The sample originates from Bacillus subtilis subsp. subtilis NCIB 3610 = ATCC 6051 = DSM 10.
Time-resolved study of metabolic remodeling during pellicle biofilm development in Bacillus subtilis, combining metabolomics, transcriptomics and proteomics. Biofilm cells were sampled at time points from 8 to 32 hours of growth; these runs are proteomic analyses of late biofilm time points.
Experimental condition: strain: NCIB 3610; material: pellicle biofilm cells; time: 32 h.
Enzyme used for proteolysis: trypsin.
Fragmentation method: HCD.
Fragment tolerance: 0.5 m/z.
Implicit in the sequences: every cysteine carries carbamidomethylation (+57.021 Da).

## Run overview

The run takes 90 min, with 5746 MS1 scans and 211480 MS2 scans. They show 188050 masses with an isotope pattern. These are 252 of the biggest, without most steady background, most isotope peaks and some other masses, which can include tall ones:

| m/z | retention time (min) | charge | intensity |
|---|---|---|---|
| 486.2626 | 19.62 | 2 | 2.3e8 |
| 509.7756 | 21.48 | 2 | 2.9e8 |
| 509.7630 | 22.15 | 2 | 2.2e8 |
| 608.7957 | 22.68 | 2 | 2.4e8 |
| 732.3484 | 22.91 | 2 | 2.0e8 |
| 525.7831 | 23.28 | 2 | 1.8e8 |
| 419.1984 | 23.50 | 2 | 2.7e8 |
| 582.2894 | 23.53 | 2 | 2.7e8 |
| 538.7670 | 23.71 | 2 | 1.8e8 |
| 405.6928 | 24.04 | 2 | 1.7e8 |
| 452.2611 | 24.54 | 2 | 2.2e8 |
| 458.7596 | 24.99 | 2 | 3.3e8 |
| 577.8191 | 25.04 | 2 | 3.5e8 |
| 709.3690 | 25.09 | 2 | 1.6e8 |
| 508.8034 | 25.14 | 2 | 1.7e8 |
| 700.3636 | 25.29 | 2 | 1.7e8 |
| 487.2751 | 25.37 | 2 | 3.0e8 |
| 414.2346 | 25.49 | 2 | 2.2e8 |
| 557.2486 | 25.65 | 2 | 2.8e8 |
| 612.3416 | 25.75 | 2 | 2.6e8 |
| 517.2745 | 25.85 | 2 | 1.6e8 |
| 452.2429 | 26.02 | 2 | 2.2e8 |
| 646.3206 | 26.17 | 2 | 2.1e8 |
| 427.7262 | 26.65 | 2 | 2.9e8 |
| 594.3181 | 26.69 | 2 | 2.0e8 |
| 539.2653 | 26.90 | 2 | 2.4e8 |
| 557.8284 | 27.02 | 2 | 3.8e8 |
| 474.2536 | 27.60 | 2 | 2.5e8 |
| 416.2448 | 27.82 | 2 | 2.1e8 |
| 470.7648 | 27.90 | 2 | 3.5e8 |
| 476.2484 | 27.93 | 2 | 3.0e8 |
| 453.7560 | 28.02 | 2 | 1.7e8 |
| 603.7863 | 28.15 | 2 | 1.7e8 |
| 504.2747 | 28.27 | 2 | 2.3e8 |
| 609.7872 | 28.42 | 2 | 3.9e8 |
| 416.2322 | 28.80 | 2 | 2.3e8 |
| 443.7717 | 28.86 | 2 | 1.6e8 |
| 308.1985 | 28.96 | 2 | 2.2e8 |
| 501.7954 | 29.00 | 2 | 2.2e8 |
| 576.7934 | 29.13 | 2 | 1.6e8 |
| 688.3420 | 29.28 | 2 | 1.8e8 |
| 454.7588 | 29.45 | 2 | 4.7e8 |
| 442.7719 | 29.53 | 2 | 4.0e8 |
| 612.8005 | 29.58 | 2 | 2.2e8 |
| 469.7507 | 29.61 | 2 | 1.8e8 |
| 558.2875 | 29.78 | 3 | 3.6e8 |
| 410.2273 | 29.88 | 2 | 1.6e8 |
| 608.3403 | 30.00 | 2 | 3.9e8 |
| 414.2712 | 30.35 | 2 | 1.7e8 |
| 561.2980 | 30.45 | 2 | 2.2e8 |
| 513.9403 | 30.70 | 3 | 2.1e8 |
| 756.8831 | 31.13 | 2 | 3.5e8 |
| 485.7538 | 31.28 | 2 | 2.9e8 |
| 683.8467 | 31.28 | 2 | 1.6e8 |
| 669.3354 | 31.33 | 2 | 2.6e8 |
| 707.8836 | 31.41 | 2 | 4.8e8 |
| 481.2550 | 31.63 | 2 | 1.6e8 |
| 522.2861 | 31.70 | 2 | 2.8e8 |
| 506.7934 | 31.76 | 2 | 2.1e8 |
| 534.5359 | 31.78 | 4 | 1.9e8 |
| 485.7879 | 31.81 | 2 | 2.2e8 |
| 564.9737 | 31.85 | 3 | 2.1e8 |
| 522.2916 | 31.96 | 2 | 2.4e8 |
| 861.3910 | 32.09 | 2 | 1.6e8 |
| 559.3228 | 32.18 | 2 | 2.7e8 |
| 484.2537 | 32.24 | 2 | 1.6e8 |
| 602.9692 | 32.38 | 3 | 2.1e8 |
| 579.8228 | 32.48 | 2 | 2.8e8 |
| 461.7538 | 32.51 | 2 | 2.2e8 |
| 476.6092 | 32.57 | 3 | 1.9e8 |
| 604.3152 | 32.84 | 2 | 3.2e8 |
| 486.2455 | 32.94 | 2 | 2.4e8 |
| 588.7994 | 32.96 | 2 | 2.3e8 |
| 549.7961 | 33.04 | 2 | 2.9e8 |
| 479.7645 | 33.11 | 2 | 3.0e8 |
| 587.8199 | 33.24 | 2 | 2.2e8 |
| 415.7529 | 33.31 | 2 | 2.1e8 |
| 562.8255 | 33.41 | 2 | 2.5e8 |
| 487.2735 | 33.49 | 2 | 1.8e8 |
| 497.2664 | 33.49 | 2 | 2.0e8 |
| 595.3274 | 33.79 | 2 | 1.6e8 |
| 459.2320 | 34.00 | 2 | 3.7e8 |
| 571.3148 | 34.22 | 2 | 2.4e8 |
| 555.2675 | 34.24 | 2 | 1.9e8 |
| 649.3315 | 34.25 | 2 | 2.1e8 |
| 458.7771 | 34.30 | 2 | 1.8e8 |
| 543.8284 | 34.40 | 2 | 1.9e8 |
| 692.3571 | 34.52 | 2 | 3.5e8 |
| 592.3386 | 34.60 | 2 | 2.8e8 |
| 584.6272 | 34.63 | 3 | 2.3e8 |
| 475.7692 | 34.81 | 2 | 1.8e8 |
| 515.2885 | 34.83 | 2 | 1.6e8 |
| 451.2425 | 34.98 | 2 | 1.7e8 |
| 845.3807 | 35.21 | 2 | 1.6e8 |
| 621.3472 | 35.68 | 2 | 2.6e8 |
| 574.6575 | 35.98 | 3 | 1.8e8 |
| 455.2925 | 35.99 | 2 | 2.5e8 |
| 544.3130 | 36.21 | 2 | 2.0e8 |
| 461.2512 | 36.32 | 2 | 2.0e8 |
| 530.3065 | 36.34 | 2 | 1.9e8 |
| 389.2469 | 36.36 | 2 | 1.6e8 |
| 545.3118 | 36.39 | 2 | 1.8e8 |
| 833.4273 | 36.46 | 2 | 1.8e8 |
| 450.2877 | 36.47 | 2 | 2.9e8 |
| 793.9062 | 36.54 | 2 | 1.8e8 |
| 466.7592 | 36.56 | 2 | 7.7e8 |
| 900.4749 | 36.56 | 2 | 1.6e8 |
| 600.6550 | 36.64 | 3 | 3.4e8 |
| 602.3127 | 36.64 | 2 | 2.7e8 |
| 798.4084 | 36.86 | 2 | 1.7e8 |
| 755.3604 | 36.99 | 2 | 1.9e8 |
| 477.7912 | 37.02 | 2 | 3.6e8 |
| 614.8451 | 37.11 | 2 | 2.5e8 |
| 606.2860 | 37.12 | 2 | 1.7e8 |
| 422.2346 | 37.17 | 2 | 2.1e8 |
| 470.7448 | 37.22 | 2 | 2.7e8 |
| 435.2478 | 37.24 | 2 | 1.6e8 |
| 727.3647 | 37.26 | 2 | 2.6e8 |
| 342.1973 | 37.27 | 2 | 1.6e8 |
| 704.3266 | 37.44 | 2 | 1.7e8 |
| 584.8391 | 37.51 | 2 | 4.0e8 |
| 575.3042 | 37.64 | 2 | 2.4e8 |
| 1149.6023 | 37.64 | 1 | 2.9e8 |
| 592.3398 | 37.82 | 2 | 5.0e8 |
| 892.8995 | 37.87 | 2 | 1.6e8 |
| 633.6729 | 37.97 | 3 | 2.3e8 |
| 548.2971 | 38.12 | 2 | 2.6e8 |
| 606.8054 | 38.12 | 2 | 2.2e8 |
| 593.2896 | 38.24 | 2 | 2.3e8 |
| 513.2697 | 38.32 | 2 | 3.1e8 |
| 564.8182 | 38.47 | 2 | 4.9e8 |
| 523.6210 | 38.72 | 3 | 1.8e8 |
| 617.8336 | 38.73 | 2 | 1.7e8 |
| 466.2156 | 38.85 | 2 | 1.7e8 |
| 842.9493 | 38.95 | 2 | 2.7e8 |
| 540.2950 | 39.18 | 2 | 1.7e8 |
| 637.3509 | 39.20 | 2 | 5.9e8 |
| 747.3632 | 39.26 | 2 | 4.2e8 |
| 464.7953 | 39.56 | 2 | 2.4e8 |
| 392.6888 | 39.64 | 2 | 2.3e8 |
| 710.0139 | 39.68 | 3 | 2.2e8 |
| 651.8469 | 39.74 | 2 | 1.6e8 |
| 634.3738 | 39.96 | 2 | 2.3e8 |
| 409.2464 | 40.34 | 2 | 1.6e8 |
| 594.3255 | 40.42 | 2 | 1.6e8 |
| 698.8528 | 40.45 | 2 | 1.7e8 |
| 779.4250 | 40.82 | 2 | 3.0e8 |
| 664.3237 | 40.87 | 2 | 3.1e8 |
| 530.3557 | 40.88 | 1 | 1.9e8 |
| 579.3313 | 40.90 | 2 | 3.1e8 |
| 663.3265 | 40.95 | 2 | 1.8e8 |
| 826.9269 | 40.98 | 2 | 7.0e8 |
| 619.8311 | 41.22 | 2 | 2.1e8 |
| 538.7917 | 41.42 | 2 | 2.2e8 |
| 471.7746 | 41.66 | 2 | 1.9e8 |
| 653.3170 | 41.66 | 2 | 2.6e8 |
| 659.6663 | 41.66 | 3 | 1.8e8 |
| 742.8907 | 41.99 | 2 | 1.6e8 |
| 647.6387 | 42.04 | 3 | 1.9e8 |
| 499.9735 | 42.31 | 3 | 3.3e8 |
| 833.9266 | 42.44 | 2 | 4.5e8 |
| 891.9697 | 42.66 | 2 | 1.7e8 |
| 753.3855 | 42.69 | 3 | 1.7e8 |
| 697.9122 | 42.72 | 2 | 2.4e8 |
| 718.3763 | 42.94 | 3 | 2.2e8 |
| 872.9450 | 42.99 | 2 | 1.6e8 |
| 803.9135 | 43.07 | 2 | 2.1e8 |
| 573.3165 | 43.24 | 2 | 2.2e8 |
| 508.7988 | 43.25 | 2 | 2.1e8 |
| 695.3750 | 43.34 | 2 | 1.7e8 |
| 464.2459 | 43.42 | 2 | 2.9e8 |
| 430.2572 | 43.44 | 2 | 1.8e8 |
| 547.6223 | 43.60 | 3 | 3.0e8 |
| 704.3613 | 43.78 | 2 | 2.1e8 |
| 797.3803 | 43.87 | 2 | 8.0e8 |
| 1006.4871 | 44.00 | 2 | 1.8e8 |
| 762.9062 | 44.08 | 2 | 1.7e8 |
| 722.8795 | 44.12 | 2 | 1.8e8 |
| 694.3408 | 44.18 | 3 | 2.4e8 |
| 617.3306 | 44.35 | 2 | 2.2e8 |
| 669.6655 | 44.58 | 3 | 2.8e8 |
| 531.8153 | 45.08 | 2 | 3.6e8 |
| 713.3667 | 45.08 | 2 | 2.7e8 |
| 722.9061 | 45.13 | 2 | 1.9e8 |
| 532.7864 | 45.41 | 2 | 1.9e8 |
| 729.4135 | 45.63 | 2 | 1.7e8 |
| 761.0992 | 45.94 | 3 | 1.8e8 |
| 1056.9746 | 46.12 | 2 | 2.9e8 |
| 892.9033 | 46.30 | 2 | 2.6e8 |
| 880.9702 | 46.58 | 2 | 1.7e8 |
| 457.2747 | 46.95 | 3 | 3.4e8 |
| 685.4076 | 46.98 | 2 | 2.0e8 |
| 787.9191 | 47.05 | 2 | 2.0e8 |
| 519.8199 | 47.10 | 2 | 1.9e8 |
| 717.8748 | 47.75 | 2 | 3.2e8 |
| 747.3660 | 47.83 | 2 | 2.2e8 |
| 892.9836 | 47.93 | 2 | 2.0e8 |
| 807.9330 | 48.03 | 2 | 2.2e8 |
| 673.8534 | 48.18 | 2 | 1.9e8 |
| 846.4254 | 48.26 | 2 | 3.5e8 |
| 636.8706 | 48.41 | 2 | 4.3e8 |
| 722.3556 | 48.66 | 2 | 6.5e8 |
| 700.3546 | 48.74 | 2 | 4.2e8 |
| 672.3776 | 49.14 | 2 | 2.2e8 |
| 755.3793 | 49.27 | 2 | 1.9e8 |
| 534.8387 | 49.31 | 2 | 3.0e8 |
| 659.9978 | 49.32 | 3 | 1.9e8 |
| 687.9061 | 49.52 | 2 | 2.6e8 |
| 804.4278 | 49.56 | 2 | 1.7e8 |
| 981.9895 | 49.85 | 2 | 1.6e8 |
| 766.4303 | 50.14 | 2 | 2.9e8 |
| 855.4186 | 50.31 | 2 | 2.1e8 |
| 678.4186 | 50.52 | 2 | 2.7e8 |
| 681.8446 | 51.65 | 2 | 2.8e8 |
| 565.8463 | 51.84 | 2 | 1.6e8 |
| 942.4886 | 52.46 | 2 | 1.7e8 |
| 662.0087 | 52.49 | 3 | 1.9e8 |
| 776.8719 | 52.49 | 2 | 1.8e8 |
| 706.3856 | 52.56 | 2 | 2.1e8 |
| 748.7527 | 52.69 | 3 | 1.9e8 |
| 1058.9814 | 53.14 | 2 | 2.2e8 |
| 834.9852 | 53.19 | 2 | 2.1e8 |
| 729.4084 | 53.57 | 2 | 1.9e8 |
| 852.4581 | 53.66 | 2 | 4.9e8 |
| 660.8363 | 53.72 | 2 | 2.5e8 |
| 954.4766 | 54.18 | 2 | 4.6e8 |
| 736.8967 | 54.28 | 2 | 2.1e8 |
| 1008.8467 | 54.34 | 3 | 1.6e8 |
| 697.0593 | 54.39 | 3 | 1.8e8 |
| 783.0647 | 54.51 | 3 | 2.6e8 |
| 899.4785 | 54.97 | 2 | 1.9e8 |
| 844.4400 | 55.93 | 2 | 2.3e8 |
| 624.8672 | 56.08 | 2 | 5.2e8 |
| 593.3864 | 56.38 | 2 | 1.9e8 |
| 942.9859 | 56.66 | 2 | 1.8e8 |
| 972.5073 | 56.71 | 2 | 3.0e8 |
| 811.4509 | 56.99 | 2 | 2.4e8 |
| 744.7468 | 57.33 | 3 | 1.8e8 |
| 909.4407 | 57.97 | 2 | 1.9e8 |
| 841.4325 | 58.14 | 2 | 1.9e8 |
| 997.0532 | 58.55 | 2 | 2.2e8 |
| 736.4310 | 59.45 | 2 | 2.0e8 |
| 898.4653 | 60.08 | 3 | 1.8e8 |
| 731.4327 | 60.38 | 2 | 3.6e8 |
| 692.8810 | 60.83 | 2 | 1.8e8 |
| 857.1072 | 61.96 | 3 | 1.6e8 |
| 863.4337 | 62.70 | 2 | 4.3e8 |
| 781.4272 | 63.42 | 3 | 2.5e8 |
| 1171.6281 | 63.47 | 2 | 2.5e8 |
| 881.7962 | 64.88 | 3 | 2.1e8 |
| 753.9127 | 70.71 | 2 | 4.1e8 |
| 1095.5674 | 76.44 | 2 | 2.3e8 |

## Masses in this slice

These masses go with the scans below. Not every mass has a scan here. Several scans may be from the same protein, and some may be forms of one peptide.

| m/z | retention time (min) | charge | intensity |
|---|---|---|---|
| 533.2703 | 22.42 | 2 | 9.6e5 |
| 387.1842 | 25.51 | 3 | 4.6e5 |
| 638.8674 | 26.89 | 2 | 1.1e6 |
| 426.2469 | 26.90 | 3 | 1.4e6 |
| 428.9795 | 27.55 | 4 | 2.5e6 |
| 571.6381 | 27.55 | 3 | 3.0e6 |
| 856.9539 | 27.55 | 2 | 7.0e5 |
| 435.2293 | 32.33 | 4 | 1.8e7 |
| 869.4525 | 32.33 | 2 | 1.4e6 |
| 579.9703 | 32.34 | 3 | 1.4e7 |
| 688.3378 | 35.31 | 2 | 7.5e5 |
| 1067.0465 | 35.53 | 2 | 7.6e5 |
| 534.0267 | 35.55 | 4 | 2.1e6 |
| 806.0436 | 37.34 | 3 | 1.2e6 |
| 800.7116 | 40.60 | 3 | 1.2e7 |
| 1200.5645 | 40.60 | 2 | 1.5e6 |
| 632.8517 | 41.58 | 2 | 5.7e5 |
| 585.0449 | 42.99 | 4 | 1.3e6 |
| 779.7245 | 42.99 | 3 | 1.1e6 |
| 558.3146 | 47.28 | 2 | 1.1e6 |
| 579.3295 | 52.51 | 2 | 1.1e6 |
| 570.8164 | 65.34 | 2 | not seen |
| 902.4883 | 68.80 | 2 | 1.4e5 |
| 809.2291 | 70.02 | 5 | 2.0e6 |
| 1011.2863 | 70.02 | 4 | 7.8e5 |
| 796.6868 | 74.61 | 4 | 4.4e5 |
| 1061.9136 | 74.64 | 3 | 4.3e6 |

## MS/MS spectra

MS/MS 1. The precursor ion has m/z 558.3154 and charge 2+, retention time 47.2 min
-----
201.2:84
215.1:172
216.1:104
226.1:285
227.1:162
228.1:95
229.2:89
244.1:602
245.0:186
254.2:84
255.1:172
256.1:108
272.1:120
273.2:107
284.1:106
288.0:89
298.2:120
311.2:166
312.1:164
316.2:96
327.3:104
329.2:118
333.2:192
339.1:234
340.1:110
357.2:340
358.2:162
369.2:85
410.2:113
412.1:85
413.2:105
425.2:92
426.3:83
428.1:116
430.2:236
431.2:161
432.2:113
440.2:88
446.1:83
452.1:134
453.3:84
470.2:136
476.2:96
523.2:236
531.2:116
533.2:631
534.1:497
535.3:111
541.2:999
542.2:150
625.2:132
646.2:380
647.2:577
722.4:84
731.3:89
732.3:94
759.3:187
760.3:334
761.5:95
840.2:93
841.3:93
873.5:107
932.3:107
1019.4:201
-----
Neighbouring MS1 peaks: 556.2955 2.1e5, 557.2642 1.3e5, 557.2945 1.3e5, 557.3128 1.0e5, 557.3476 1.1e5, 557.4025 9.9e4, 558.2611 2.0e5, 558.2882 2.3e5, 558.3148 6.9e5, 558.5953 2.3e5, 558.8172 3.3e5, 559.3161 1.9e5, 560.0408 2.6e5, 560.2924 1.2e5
Annotation: y5+ at 533.2, b2+ at 244.1, y6+ at 646.2, b3+ at 357.2, b3-H2O+ at 339.1, y7+ at 759.3, y2-NH3+ at 255.1, b4+ at 470.2, b4-H2O+ at 452.1, y2+ at 272.1, a3+ at 329.2, y4+ at 476.2
Peptide call: ENILLGGFPR, confident
Source protein: Minor teichoic acid biosynthesis protein GgaB (ggaB, P46918)

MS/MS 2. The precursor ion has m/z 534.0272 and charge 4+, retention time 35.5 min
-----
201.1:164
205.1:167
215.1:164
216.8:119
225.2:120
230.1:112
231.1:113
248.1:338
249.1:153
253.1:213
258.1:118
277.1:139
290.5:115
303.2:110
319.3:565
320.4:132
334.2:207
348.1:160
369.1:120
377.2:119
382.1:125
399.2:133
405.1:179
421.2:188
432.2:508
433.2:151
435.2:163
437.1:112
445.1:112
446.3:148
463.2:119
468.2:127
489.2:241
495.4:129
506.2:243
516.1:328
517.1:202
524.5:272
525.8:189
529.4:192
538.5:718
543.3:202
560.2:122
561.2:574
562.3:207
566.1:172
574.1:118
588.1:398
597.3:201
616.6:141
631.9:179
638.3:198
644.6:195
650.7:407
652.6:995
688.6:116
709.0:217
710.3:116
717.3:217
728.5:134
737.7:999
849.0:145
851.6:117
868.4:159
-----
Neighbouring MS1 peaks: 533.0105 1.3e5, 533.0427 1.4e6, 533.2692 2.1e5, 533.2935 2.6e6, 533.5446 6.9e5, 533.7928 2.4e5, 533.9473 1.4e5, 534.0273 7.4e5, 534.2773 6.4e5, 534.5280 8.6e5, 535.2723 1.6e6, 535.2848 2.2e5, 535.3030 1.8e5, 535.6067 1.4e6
Annotation: b14++ at 737.7, b12++ at 652.6, b10++ at 538.5, y5+ at 561.2, y3+ at 319.3, y4+ at 432.2, y18+++ at 650.7, b11++ at 588.1, y2+ at 248.1, b13++ at 709.0, y7+ at 717.3, y5+ iso1 at 562.3, b5+ at 566.1, y4+ iso1 at 433.2, y16++ at 849.0, b16++ at 851.6, y2-NH3+ at 231.1, b4+ at 437.1
Peptide call: AIDHEVEGSHVEIGVELATK, confident
Source protein: Ribonuclease Y (rny, O31774)

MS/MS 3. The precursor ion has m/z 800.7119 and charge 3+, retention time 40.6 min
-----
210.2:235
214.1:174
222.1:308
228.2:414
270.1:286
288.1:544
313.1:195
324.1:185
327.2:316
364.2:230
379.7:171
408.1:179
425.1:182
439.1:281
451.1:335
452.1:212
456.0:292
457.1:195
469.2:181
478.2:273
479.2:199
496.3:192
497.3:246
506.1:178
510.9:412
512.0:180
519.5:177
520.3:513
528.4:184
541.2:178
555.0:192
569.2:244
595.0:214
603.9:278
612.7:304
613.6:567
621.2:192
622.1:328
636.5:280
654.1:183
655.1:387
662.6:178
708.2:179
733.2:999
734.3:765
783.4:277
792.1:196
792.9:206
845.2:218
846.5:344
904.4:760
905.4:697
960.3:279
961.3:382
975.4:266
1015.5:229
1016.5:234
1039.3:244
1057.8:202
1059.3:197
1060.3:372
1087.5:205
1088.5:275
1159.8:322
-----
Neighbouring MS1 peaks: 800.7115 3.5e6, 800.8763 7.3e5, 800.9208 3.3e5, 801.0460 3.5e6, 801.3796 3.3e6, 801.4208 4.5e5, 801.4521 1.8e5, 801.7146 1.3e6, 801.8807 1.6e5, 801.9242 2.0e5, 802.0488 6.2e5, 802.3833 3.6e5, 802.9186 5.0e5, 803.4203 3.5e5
Annotation: y6+ at 733.2, y7+ at 846.5, b12++ at 622.1, b12-H2O++ at 612.7, y8+ at 960.3, b9++ at 478.2, y9+ at 1059.3, b5+ at 555.0, b6+ at 654.1, b2-H2O+ at 214.1
Peptide call: CAADHVAETTVSVVNLPNDEMK, probable
Source protein: Ribonuclease Y (rny, O31774)

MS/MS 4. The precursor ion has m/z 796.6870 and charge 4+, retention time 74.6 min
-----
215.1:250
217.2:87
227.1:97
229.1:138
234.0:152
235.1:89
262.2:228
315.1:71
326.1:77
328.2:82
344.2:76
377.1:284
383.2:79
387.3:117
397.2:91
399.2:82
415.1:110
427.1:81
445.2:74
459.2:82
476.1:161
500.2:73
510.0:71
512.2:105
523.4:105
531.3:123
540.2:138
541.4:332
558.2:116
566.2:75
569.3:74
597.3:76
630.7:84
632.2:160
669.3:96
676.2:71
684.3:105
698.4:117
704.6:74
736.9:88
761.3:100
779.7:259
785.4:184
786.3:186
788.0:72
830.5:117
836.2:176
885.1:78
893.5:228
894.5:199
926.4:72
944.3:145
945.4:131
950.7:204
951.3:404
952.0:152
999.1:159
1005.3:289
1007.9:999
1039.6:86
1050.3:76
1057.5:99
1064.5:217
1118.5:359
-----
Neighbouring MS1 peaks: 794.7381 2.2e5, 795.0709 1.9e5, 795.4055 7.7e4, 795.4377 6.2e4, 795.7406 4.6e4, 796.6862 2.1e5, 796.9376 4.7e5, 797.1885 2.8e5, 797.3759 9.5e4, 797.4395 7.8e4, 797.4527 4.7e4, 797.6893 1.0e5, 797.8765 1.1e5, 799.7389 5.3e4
Annotation: y18++ at 1007.9, y17++ at 951.3, y4+ at 541.4, b2+ at 215.1, y16++ at 893.5, y19++ at 1064.5, y14++ or y6-H2O+ at 785.4, y15++ at 836.2, b9+ at 944.3, b7-H2O+ at 698.4, b5+ at 558.2, y4-H2O+ at 523.4, b10+ at 1057.5, y13++ at 736.9, b10-H2O+ at 1039.6, b4-H2O+ or y3-NH3+ at 427.1, b3-H2O+ at 326.1, b3+ at 344.2, b4+ at 445.2, b9-H2O+ at 926.4
Peptide call: TLETLTGIDLIIDDTPEAVILSGFDPIRR, confident
Source protein: Ribonuclease Y (rny, O31774)

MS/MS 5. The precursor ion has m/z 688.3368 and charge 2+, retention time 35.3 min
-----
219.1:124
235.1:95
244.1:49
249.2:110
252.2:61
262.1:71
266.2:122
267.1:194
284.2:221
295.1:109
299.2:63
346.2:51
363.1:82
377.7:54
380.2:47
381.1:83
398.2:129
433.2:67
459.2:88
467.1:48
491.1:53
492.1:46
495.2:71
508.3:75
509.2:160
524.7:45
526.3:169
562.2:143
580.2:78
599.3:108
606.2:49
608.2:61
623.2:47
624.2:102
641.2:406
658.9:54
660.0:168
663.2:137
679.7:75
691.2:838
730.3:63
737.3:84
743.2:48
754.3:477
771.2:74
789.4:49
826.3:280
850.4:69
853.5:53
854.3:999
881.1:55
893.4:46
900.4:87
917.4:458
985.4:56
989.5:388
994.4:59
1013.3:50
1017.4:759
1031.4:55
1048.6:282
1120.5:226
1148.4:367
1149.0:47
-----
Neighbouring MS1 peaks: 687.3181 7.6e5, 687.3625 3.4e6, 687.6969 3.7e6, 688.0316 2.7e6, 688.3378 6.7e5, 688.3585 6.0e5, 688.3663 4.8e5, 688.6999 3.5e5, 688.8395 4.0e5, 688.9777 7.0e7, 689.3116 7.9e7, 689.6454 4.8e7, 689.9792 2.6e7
Annotation: y9+ at 1120.5, y4+ at 526.3, y4-NH3+ at 509.2, y3+ at 363.1, y5-NH3+ at 580.2, y4-H2O+ at 508.3, y2+ at 262.1, b7+ at 850.4, y5++ at 299.2, y3-NH3+ at 346.2, b8+ at 1013.3, y2-H2O+ at 244.1, b4-H2O+ at 467.1
Peptide call: RVDNFFAYTDK, probable
Source protein: Minor teichoic acid biosynthesis protein GgaB (ggaB, P46918)

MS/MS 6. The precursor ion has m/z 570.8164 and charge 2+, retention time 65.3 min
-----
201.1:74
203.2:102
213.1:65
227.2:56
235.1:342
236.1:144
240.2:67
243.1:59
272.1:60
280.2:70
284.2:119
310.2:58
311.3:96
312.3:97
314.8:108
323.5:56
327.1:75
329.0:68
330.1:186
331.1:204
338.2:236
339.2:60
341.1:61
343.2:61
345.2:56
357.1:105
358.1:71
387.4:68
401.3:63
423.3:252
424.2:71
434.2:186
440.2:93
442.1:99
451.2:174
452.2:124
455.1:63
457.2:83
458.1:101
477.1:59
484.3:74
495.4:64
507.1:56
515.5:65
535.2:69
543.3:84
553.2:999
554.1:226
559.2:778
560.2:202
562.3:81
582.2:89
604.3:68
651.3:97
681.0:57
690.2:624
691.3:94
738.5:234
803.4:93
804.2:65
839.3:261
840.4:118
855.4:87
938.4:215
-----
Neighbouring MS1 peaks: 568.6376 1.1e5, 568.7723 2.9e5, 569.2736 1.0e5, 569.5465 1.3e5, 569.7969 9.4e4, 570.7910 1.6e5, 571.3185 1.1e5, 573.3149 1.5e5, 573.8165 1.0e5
Annotation: y4+ at 559.2, y5+ at 690.2, b3+ at 338.2, y4+ iso1 at 560.2, b4-NH3+ at 434.2, b4+ at 451.2, y5+ iso1 at 691.3, y6+ at 803.4, b5+ at 582.2, y4++ at 280.2, y2-H2O+ at 343.2, a3+ at 310.2
Peptide call: (-17.03)-QLLIMPTWR, probable
Source protein: Minor teichoic acid biosynthesis protein GgaB (ggaB, P46918)

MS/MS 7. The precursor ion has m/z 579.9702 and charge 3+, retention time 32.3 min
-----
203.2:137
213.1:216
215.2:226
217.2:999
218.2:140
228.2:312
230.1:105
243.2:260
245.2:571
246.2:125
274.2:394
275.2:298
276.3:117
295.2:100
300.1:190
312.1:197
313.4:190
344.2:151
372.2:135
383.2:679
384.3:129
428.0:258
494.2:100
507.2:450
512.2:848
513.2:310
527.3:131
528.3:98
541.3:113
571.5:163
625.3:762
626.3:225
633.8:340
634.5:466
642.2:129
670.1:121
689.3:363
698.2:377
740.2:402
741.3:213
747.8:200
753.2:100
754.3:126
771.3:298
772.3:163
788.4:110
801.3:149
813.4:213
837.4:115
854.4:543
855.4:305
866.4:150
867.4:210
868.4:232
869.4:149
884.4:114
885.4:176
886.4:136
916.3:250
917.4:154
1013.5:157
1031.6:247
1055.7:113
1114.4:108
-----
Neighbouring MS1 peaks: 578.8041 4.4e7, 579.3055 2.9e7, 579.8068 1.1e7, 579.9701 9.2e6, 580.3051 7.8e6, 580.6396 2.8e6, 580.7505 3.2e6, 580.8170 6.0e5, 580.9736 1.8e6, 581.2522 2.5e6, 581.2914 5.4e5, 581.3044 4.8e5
Annotation: a2+ at 217.2, y4+ at 512.2, y5+ at 625.3, y3+ at 383.2, b2+ at 245.2, y7+ at 854.4, y6+ at 740.2, y12++ at 698.2, y11++ at 633.8, y4+ iso1 at 513.2, y7+ iso1 at 855.4, b7+ at 771.3, y5+ iso1 at 626.3, y6+ iso1 at 741.3, y2+ at 312.1, b7+ iso1 at 772.3, b3+ at 344.2, y3+ iso1 at 384.3, y7-NH3+ at 837.4, b8+ at 884.4, a5+ at 541.3, y4-H2O+ at 494.2
Peptide call: IMVKPDSINDLEAHR, confident
Source protein: Ribonuclease Y (rny, O31774)

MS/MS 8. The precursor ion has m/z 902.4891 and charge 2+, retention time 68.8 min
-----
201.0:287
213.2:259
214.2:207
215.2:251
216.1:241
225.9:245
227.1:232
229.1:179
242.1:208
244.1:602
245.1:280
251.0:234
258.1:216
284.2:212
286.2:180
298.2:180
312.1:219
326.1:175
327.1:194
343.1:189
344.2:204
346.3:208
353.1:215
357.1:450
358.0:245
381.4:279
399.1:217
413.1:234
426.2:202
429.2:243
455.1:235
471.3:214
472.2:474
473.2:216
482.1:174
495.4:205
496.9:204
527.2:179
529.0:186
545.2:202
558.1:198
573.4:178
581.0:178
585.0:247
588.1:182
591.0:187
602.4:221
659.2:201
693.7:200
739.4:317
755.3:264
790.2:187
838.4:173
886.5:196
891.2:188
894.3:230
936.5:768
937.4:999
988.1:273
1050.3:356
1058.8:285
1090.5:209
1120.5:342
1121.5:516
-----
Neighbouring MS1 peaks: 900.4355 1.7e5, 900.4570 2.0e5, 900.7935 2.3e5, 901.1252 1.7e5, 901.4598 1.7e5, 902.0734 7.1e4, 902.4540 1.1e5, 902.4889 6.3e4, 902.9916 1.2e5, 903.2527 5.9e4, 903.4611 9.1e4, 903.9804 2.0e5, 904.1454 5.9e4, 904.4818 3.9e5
Annotation: y8+ at 936.5, b2+ at 244.1, b4+ at 472.2, b3+ at 357.1, y10+ at 1120.5, b7+ at 755.3, b2-H2O+ at 225.9, b4-NH3+ at 455.1, y3-H2O+ at 343.1
Peptide call: NEIDIVAIPIFFAEGR, likely
Source protein: Minor teichoic acid biosynthesis protein GgaB (ggaB, P46918), if the peptide is right

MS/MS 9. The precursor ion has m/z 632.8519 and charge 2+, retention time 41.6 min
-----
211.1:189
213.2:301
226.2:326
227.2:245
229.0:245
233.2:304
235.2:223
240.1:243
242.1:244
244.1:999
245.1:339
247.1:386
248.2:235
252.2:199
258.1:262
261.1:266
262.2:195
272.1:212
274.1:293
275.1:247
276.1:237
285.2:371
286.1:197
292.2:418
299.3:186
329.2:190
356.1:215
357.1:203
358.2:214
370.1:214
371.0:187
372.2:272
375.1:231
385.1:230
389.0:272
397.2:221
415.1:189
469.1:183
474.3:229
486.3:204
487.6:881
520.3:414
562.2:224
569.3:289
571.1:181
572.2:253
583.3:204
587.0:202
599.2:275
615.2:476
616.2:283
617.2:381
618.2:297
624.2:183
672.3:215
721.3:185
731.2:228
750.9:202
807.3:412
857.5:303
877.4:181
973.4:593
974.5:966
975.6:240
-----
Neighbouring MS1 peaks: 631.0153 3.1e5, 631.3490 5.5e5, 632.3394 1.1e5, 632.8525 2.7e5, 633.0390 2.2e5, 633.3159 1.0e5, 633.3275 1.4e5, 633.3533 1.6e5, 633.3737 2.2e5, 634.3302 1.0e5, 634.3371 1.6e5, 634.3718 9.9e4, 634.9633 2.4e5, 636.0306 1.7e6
Annotation: y2+ at 244.1, y9++ at 487.6, y9+ at 973.4, b2+ at 292.2, y2-H2O+ at 226.2, b2-H2O+ at 274.1, b3-NH3+ at 372.2, b3+ at 389.0, y6+ at 672.3
Peptide call: KYPGFSIDIPK, probable
Source protein: Minor teichoic acid biosynthesis protein GgaB (ggaB, P46918)

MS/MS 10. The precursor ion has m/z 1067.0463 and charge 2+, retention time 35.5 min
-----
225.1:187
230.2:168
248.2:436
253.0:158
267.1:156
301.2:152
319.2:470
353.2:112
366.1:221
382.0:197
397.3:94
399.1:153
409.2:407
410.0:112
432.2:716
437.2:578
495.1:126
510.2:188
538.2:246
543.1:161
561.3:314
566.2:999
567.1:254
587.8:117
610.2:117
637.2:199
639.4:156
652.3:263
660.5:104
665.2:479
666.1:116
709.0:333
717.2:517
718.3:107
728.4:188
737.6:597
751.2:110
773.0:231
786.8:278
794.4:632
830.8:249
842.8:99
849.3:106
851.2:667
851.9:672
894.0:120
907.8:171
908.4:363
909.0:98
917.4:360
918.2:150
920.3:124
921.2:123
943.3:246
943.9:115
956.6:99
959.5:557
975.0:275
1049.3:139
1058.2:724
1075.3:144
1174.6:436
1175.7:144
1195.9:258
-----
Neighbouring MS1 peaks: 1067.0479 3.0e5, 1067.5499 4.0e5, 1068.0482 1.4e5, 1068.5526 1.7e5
The same neutral mass as scan 2, at another charge and at about the same time. Recurring here: scan 2's b5+, b13++, b14++, y2+, y3+, y4+, y5+ and y7+.
Annotation: b5+ at 566.2, precursor-H2O++ at 1058.2, y4+ at 432.2, b8+ at 851.2, b7+ at 794.4, b14++ at 737.6, b4+ at 437.2, y9+ at 959.5, y7+ at 717.2, b6+ at 665.2, y3+ at 319.2, b11+ at 1174.6, y2+ at 248.2, a4+ at 409.2, y17++ at 917.4, b13++ at 709.0, y5+ at 561.3, y18++ at 975.0, b5+ iso1 at 567.1, a5+ or b10++ at 538.2, a6+ at 637.2, y2-H2O+ at 230.2, y3-H2O+ at 301.2, b10+ at 1075.3, b11+ iso1 at 1175.7, b9-H2O+ at 920.3, b6+ iso1 at 666.1, y7+ iso1 at 718.3, y6+ at 660.5
Peptide call: AIDHEVEGSHVEIGVELATK, confident
Source protein: Ribonuclease Y (rny, O31774)

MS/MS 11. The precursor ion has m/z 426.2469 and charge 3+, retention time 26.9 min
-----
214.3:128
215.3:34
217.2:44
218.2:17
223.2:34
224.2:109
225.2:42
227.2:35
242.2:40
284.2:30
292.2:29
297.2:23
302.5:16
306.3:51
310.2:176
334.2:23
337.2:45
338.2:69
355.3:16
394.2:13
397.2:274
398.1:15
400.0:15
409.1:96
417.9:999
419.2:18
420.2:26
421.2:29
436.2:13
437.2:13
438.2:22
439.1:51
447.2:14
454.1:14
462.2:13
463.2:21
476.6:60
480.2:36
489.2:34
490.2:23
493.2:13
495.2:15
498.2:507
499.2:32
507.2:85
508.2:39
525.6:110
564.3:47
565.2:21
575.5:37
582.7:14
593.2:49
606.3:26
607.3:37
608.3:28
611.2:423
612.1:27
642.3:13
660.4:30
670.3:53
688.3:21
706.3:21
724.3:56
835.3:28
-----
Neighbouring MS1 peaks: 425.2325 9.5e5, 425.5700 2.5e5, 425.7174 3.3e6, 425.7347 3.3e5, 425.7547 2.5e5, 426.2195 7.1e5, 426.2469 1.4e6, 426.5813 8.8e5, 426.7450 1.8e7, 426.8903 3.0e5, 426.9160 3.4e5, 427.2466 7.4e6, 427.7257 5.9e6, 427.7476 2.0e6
Annotation: b8-H2O++ or b8-NH3++ at 397.2, b4++ at 214.3, y9++ at 525.6, b4-H2O+ at 409.1, y2+ at 338.2, y4+ at 564.3, b2+ at 227.2, y4+ iso1 at 565.2
Peptide call: LLVTSAKPEYR, probable
Source protein: Minor teichoic acid biosynthesis protein GgaB (ggaB, P46918)

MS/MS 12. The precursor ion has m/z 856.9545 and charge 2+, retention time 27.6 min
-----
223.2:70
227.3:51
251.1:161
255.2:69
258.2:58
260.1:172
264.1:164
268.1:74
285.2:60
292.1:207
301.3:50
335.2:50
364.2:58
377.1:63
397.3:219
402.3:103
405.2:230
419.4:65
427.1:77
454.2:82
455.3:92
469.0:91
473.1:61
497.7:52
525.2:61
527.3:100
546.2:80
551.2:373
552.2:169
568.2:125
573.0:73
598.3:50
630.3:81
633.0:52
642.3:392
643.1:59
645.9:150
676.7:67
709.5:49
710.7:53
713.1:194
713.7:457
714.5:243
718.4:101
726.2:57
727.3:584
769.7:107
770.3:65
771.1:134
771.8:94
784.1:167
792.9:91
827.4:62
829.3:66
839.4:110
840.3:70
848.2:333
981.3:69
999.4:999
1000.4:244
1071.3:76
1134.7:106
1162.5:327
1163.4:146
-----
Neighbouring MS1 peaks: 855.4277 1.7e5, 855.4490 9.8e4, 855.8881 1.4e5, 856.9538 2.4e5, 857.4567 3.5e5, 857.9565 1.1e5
Annotation: b8+ at 999.4, b12++ at 727.3, b5+ at 642.3, y5+ at 551.2, precursor-H2O++ at 848.2, b9+ at 1162.5, b8+ iso1 at 1000.4, y3+ at 397.3, y2+ at 260.1, y5+ iso1 at 552.2, b13++ or y13-H2O++ at 784.1, b9+ iso1 at 1163.4, b4+ at 527.3, y13++ at 792.9, y4+ at 454.2, b10++ at 630.3, b2-NH3+ at 268.1, y7+ at 829.3, b2+ at 285.2, b5+ iso1 at 643.1
Peptide call: KRIEDELDYPGHIK, confident
Source protein: Ribonuclease Y (rny, O31774)

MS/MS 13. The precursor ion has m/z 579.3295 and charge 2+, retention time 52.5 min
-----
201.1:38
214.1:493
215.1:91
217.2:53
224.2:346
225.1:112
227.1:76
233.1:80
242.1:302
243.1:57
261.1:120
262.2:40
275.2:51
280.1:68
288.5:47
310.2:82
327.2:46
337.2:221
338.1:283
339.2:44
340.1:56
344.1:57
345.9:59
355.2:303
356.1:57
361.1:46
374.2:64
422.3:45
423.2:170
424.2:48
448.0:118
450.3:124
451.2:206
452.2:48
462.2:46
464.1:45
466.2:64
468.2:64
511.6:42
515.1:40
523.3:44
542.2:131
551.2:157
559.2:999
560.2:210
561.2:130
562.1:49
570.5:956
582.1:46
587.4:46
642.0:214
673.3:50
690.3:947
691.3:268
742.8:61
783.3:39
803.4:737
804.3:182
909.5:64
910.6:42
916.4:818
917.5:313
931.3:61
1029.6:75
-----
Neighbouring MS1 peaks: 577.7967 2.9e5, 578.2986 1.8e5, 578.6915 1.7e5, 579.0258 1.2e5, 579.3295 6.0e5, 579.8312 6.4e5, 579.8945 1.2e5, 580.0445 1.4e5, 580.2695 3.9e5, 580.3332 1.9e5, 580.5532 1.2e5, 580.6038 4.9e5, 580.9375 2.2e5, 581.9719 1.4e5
Against scan 6, the neutral mass is about 17.03 Da heavier. Shared peaks include that scan's y4+, y4++, y5+ and y6+. Moved by the same mass: that scan's b3+ to 355.2, b4+ to 468.2.
Annotation: y4+ at 559.2, precursor-H2O++ at 570.5, y5+ at 690.3, y7+ at 916.4, y6+ at 803.4, a2+ at 214.1, b2-H2O+ at 224.2, y7+ iso1 at 917.5, b3+ at 355.2, b2+ at 242.1, b3-NH3+ at 338.1, y5+ iso1 at 691.3, b3-H2O+ at 337.2, y4+ iso1 at 560.2, b4-NH3+ at 451.2, y6+ iso1 at 804.3, y4-NH3+ at 542.2, b4-H2O+ at 450.3, y8+ at 1029.6, y4++ at 280.1, b4+ at 468.2, b3+ iso1 at 356.1, y2-NH3+ at 344.1, y5-NH3+ at 673.3, b4-NH3+ iso1 at 452.2, y3+ at 462.2, y2+ at 361.1, a3+ at 327.2
Peptide call: QLLIMPTWR, confident
Source protein: Minor teichoic acid biosynthesis protein GgaB (ggaB, P46918)

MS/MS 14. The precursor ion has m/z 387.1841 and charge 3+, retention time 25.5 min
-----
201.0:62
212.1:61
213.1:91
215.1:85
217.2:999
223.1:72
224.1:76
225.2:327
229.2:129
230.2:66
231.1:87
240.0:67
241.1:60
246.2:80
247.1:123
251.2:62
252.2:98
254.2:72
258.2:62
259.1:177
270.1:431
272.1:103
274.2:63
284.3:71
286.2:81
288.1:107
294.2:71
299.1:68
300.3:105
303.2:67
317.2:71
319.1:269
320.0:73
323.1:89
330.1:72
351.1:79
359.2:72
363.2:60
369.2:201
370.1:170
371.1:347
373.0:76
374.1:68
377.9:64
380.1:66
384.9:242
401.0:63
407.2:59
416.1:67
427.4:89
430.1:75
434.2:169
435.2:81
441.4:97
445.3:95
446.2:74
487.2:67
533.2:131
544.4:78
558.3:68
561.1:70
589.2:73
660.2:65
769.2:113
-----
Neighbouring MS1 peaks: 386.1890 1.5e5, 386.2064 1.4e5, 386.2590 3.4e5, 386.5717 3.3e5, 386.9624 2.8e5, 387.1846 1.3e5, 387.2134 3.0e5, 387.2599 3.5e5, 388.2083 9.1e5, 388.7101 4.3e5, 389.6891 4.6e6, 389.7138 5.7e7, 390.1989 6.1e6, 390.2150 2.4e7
Annotation: y5+++ at 225.2, b8++ at 434.2, y4+ at 544.4, y6++ at 373.0, y2+ at 294.2, b4+ at 416.1, a3+ at 274.2, y3+ at 407.2
Peptide call: ADDNAEHLFK, probable
Source protein: Minor teichoic acid biosynthesis protein GgaB (ggaB, P46918)

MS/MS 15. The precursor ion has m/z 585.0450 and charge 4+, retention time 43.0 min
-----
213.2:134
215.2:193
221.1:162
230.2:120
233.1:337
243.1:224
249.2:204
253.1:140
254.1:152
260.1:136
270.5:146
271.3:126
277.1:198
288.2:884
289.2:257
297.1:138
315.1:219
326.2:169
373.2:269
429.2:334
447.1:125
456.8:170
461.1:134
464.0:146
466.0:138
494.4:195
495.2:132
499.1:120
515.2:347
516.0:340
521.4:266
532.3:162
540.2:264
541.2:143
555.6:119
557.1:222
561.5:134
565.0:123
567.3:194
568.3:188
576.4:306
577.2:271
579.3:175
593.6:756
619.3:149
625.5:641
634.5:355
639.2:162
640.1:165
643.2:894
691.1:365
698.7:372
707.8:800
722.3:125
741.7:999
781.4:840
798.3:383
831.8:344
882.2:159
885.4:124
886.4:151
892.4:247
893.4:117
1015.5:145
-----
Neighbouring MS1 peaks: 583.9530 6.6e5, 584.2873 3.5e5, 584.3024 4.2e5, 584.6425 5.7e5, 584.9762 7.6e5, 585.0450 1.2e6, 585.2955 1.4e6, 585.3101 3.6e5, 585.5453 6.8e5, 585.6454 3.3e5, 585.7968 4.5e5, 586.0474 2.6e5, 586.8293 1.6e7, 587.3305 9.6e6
Annotation: y12++ at 643.2, y14++ at 781.4, y13++ at 707.8, y11++ at 593.6, y15++ at 831.8, a2+ at 233.1, y12+++ or b4-H2O+ at 429.2, y3+ at 373.2, y8+ at 892.4, b2-H2O+ or y2-NH3+ at 243.1, y16++ at 882.2, y2+ at 260.1, y6+ at 722.3, b4+ or y8++ at 447.1, y10++ at 565.0, y8+ iso1 at 893.4
Peptide call: EMGEQTTFEVGVHGLHPDLIK, confident
Source protein: Ribonuclease Y (rny, O31774)

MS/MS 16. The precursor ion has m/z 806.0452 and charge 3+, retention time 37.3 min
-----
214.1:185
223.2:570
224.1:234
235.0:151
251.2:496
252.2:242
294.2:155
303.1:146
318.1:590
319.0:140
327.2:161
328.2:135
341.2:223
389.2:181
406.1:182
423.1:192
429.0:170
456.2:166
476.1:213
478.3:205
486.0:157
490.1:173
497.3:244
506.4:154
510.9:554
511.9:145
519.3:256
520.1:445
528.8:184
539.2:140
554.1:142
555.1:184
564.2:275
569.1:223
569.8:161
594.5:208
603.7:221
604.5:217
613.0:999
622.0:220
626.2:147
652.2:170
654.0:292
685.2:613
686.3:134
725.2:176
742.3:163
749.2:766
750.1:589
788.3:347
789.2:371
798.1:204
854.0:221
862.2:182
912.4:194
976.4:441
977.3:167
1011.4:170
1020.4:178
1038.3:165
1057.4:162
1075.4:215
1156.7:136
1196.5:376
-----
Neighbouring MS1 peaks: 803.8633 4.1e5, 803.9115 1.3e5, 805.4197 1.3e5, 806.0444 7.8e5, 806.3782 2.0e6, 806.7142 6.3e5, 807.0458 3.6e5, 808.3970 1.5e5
Compared with scan 3, this peptide measures about 16.00 Da heavier. The peaks in common include that scan's b5+, b6+, b9++ and b12++. Shifted by that mass: scan 3's y6+ to 749.2, y7+ to 862.2, y8+ to 976.4, y9+ to 1075.4.
Annotation: y6+ at 749.2, y8+ at 976.4, b6+ at 654.0, b11-H2O++ at 569.1, b12++ at 622.0, y9+ at 1075.4, b9++ at 478.3, y3+ at 423.1, b5+ at 555.1, b10++ at 528.8, y7+ at 862.2, y3-NH3+ at 406.1, b7+ at 725.2, y5+ at 652.2, y8+ iso1 at 977.3, b10-H2O+ at 1038.3, y19++ or y9-H2O+ at 1057.4, y2+ at 294.2, b3+ at 303.1
Peptide call: CAADHVAETTVSVVNLPNDEM(+15.99)K, confident
Source protein: Ribonuclease Y (rny, O31774)

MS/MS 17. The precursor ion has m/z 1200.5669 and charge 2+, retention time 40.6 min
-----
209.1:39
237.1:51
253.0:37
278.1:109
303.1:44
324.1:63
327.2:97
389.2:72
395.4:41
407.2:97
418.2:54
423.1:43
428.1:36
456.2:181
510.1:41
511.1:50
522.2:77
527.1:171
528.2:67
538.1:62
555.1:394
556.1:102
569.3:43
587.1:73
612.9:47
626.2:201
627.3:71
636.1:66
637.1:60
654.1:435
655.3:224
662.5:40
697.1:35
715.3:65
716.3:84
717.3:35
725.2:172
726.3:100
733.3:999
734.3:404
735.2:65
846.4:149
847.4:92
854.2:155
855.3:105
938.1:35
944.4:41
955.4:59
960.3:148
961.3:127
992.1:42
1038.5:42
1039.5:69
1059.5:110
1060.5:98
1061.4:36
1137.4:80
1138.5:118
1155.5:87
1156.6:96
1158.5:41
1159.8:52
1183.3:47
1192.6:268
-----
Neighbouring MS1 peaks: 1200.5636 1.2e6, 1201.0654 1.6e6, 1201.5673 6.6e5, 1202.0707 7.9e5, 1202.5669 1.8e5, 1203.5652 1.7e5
Same neutral mass as scan 3, in a different charge state and at about the same time. Shared peaks include scan 3's b5+, b6+, y6+, y7+, y8+ and y9+.
Annotation: y6+ at 733.3, b6+ at 654.1, y6+ iso1 at 734.3, b5+ at 555.1, b6+ iso1 at 655.3, a6+ at 626.2, b7+ at 725.2, a5+ at 527.1, b8+ at 854.2, y7+ at 846.4, y8+ at 960.3, y9+ at 1059.5, y2+ at 278.1, b8+ iso1 at 855.3, b5+ iso1 at 556.1, b7+ iso1 at 726.3, y3+ at 407.2, y7+ iso1 at 847.4, b11+ at 1155.5, y6-NH3+ at 716.3, b11-H2O+ at 1137.4, y4+ at 522.2, y3-H2O+ at 389.2, y6-H2O+ at 715.3, b9+ at 955.4, b4+ at 418.2, b3+ at 303.1, y18++ at 992.1, b10-H2O+ at 1038.5, y10+ at 1158.5, y6-NH3+ iso1 at 717.3
Peptide call: CAADHVAETTVSVVNLPNDEMK, confident
Source protein: Ribonuclease Y (rny, O31774)

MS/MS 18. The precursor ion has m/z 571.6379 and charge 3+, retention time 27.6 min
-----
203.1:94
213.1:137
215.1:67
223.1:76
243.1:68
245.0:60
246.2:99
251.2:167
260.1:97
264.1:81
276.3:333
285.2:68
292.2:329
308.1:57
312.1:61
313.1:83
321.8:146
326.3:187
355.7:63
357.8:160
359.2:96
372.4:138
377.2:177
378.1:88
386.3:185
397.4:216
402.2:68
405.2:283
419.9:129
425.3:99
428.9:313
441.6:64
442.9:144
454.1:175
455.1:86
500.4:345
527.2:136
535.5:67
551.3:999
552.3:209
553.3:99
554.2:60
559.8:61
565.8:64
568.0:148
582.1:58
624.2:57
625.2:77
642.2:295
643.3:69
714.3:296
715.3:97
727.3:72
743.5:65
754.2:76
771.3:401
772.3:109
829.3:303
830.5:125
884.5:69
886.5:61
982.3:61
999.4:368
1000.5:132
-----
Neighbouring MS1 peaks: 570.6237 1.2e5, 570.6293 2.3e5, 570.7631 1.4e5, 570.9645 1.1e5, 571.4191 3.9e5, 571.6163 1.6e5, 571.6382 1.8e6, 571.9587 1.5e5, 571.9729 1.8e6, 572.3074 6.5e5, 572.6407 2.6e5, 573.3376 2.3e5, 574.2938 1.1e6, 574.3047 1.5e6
The same neutral mass as scan 12, in a different charge state and at about the same time. Recurring here: scan 12's b2+, b5+, b8+, b12++, y2+, y4+, y5+ and y7+.
Annotation: y5+ at 551.3, b6+ at 771.3, b8+ at 999.4, b8++ at 500.4, y5++ at 276.3, y7+ at 829.3, y6+ at 714.3, b5+ at 642.2, y5+ iso1 at 552.3, b6++ at 386.3, y4+ at 454.1, y6++ or y9+++ at 357.8, b5++ at 321.8, b7++ at 442.9, b4+ or y9-H2O++ at 527.2, b8+ iso1 at 1000.5, y7+ iso1 at 830.5, b6+ iso1 at 772.3, y6+ iso1 at 715.3, y2+ at 260.1, b4++ at 264.1, b5-NH3+ at 625.2, b6-NH3+ at 754.2, b12++ at 727.3, b7+ at 884.5, b5+ iso1 at 643.3, b2+ at 285.2, y2-NH3+ at 243.1, b5-H2O+ at 624.2
Peptide call: KRIEDELDYPGHIK, confident
Source protein: Ribonuclease Y (rny, O31774)

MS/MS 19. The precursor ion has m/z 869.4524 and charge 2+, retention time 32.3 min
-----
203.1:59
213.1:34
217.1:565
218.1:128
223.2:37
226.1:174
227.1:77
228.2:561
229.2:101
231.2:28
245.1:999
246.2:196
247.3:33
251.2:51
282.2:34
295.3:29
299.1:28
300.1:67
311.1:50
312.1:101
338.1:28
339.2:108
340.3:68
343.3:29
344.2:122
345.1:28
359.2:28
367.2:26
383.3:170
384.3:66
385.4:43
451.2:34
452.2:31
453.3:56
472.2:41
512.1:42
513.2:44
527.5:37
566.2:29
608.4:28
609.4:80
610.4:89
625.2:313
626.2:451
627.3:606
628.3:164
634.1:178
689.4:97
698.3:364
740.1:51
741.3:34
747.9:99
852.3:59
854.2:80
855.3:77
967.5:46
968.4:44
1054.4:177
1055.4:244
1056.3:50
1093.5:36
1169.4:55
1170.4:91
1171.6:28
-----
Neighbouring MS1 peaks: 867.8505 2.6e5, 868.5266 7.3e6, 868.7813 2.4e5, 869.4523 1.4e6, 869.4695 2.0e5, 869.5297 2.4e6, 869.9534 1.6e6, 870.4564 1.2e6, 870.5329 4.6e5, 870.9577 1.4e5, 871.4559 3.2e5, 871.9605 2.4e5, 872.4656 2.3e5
The same neutral mass as scan 7, in a different charge state and at about the same time. Shared peaks include scan 7's b3+, y2+, y3+, y4+, y5+, y7+, y11++ and y12++.
Annotation: b2+ at 245.1, a2+ at 217.1, y12++ at 698.3, y5+ at 625.2, y11++ at 634.1, y9+ at 1054.4, y3+ at 383.3, b3+ at 344.2, y2+ at 312.1, y13++ at 747.9, y7+ at 854.2, y10+ at 1169.4, y8+ at 967.5, y4+ at 512.1, b4+ at 472.2, y2-NH3+ at 295.3, y5-NH3+ at 608.4
Peptide call: IMVKPDSINDLEAHR, confident
Source protein: Ribonuclease Y (rny, O31774)

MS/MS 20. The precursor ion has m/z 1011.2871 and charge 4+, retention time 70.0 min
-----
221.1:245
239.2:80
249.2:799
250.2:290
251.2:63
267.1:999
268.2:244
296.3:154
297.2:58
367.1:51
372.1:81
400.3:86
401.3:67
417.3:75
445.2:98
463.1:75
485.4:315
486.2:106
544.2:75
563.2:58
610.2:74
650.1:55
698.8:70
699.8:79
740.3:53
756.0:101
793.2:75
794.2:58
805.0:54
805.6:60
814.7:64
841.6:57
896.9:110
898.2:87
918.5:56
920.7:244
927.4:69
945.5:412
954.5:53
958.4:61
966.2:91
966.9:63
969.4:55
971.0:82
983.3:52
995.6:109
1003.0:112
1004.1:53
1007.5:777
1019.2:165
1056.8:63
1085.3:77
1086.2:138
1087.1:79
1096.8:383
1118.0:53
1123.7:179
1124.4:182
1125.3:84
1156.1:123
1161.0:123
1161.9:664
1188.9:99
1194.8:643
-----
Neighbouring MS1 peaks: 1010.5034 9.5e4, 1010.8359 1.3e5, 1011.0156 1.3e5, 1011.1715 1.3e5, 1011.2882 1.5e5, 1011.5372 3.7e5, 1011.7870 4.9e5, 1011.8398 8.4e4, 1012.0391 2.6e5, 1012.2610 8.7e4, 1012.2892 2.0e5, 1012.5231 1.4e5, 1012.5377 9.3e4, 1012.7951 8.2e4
Annotation: b2+ at 267.1, b2-H2O+ at 249.2, y10++ at 485.4, y34+++ at 1123.7, y24++ or y35+++ at 1161.0, y19++ at 896.9, b4-H2O+ at 445.2, y29+++ or b18-H2O++ at 966.2, y4+ at 400.3, a2+ at 239.2, b4+ at 463.1, y10+ at 969.4, y17++ at 805.0
Peptide call: EHPVVINSIASHHGDEEPTSIIAVLVAAADALSAARPGAR, probable
Source protein: Ribonuclease Y (rny, O31774)

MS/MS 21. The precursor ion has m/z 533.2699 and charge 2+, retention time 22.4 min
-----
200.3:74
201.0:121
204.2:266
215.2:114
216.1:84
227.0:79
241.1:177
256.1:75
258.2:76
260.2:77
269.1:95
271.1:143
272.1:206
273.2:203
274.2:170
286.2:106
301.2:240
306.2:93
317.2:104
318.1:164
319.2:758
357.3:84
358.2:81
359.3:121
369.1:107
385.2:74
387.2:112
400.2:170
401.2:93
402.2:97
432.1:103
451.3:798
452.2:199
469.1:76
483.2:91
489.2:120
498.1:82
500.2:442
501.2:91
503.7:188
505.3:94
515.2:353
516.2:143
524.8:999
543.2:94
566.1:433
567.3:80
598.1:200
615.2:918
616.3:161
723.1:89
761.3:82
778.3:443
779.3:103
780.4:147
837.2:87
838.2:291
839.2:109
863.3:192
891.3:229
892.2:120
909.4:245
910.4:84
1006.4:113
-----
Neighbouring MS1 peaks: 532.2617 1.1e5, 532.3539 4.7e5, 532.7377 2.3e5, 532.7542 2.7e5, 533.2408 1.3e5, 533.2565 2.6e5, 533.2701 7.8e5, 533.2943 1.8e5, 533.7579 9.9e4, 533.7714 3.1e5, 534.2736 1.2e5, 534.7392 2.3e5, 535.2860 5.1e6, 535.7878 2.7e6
Annotation: b5+ at 615.2, y3+ at 451.3, b6+ at 778.3, b4+ at 500.2, y4+ at 566.1, y7+ at 909.4, b7+ at 891.3, y3+ iso1 at 452.2, b5+ iso1 at 616.3, y6+ at 780.4, y2-NH3+ at 271.1, b7+ iso1 at 892.2, b2+ at 286.2, b6+ iso1 at 779.3, b2-NH3+ at 269.1, b4+ iso1 at 501.2, b4-NH3+ at 483.2, y7+ iso1 at 910.4, b6-NH3+ at 761.3, y4+ iso1 at 567.3, a2+ at 258.2, b3+ at 385.2
Peptide call: REVDDYIR, confident
Source protein: Ribonuclease Y (rny, O31774)

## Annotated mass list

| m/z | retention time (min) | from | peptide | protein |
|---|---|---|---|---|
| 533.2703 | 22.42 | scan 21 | REVDDYIR | rny |
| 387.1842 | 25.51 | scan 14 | ADDNAEHLFK | ggaB |
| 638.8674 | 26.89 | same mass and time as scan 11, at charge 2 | LLVTSAKPEYR | ggaB |
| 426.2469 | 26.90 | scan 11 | LLVTSAKPEYR | ggaB |
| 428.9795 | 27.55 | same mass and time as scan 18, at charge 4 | KRIEDELDYPGHIK | rny |
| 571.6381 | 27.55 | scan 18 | KRIEDELDYPGHIK | rny |
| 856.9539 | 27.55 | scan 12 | KRIEDELDYPGHIK | rny |
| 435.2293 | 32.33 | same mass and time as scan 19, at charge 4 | IMVKPDSINDLEAHR | rny |
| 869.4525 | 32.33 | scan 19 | IMVKPDSINDLEAHR | rny |
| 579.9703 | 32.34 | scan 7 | IMVKPDSINDLEAHR | rny |
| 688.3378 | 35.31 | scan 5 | RVDNFFAYTDK | ggaB |
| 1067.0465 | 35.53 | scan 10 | AIDHEVEGSHVEIGVELATK | rny |
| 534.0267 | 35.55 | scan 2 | AIDHEVEGSHVEIGVELATK | rny |
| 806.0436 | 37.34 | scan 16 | CAADHVAETTVSVVNLPNDEM(+15.99)K | rny |
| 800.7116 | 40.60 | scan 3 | CAADHVAETTVSVVNLPNDEMK | rny |
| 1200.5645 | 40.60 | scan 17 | CAADHVAETTVSVVNLPNDEMK | rny |
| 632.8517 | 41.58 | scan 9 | KYPGFSIDIPK | ggaB |
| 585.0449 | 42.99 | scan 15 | EMGEQTTFEVGVHGLHPDLIK | rny |
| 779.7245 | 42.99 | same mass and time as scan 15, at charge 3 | EMGEQTTFEVGVHGLHPDLIK | rny |
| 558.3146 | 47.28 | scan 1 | ENILLGGFPR | ggaB |
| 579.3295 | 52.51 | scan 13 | QLLIMPTWR | ggaB |
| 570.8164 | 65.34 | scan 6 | (-17.03)-QLLIMPTWR | ggaB |
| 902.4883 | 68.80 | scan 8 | NEIDIVAIPIFFAEGR (uncertain) | ggaB, if the peptide is right |
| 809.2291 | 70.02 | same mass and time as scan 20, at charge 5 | EHPVVINSIASHHGDEEPTSIIAVLVAAADALSAARPGAR | rny |
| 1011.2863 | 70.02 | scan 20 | EHPVVINSIASHHGDEEPTSIIAVLVAAADALSAARPGAR | rny |
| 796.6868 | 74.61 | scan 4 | TLETLTGIDLIIDDTPEAVILSGFDPIRR | rny |
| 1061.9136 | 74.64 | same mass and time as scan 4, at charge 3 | TLETLTGIDLIIDDTPEAVILSGFDPIRR | rny |

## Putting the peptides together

- Scans 1, 5, 6, 9, 11, 13 and 14: 6 peptides of Minor teichoic acid biosynthesis protein GgaB (ggaB, P46918). These scans cover residues 416-426, 547-556, 658-668, 680-689, 701-709 and 870-880 of its 900 residues. Scan 8 may belong here too.
- Scans 2, 3, 4, 7, 10, 12, 15, 16, 17, 18, 19, 20 and 21: 8 peptides of Ribonuclease Y (rny, O31774). These scans cover residues 201-222, 235-263, 293-321, 373-392, 395-434, 472-486 and 493-506 of its 520 residues.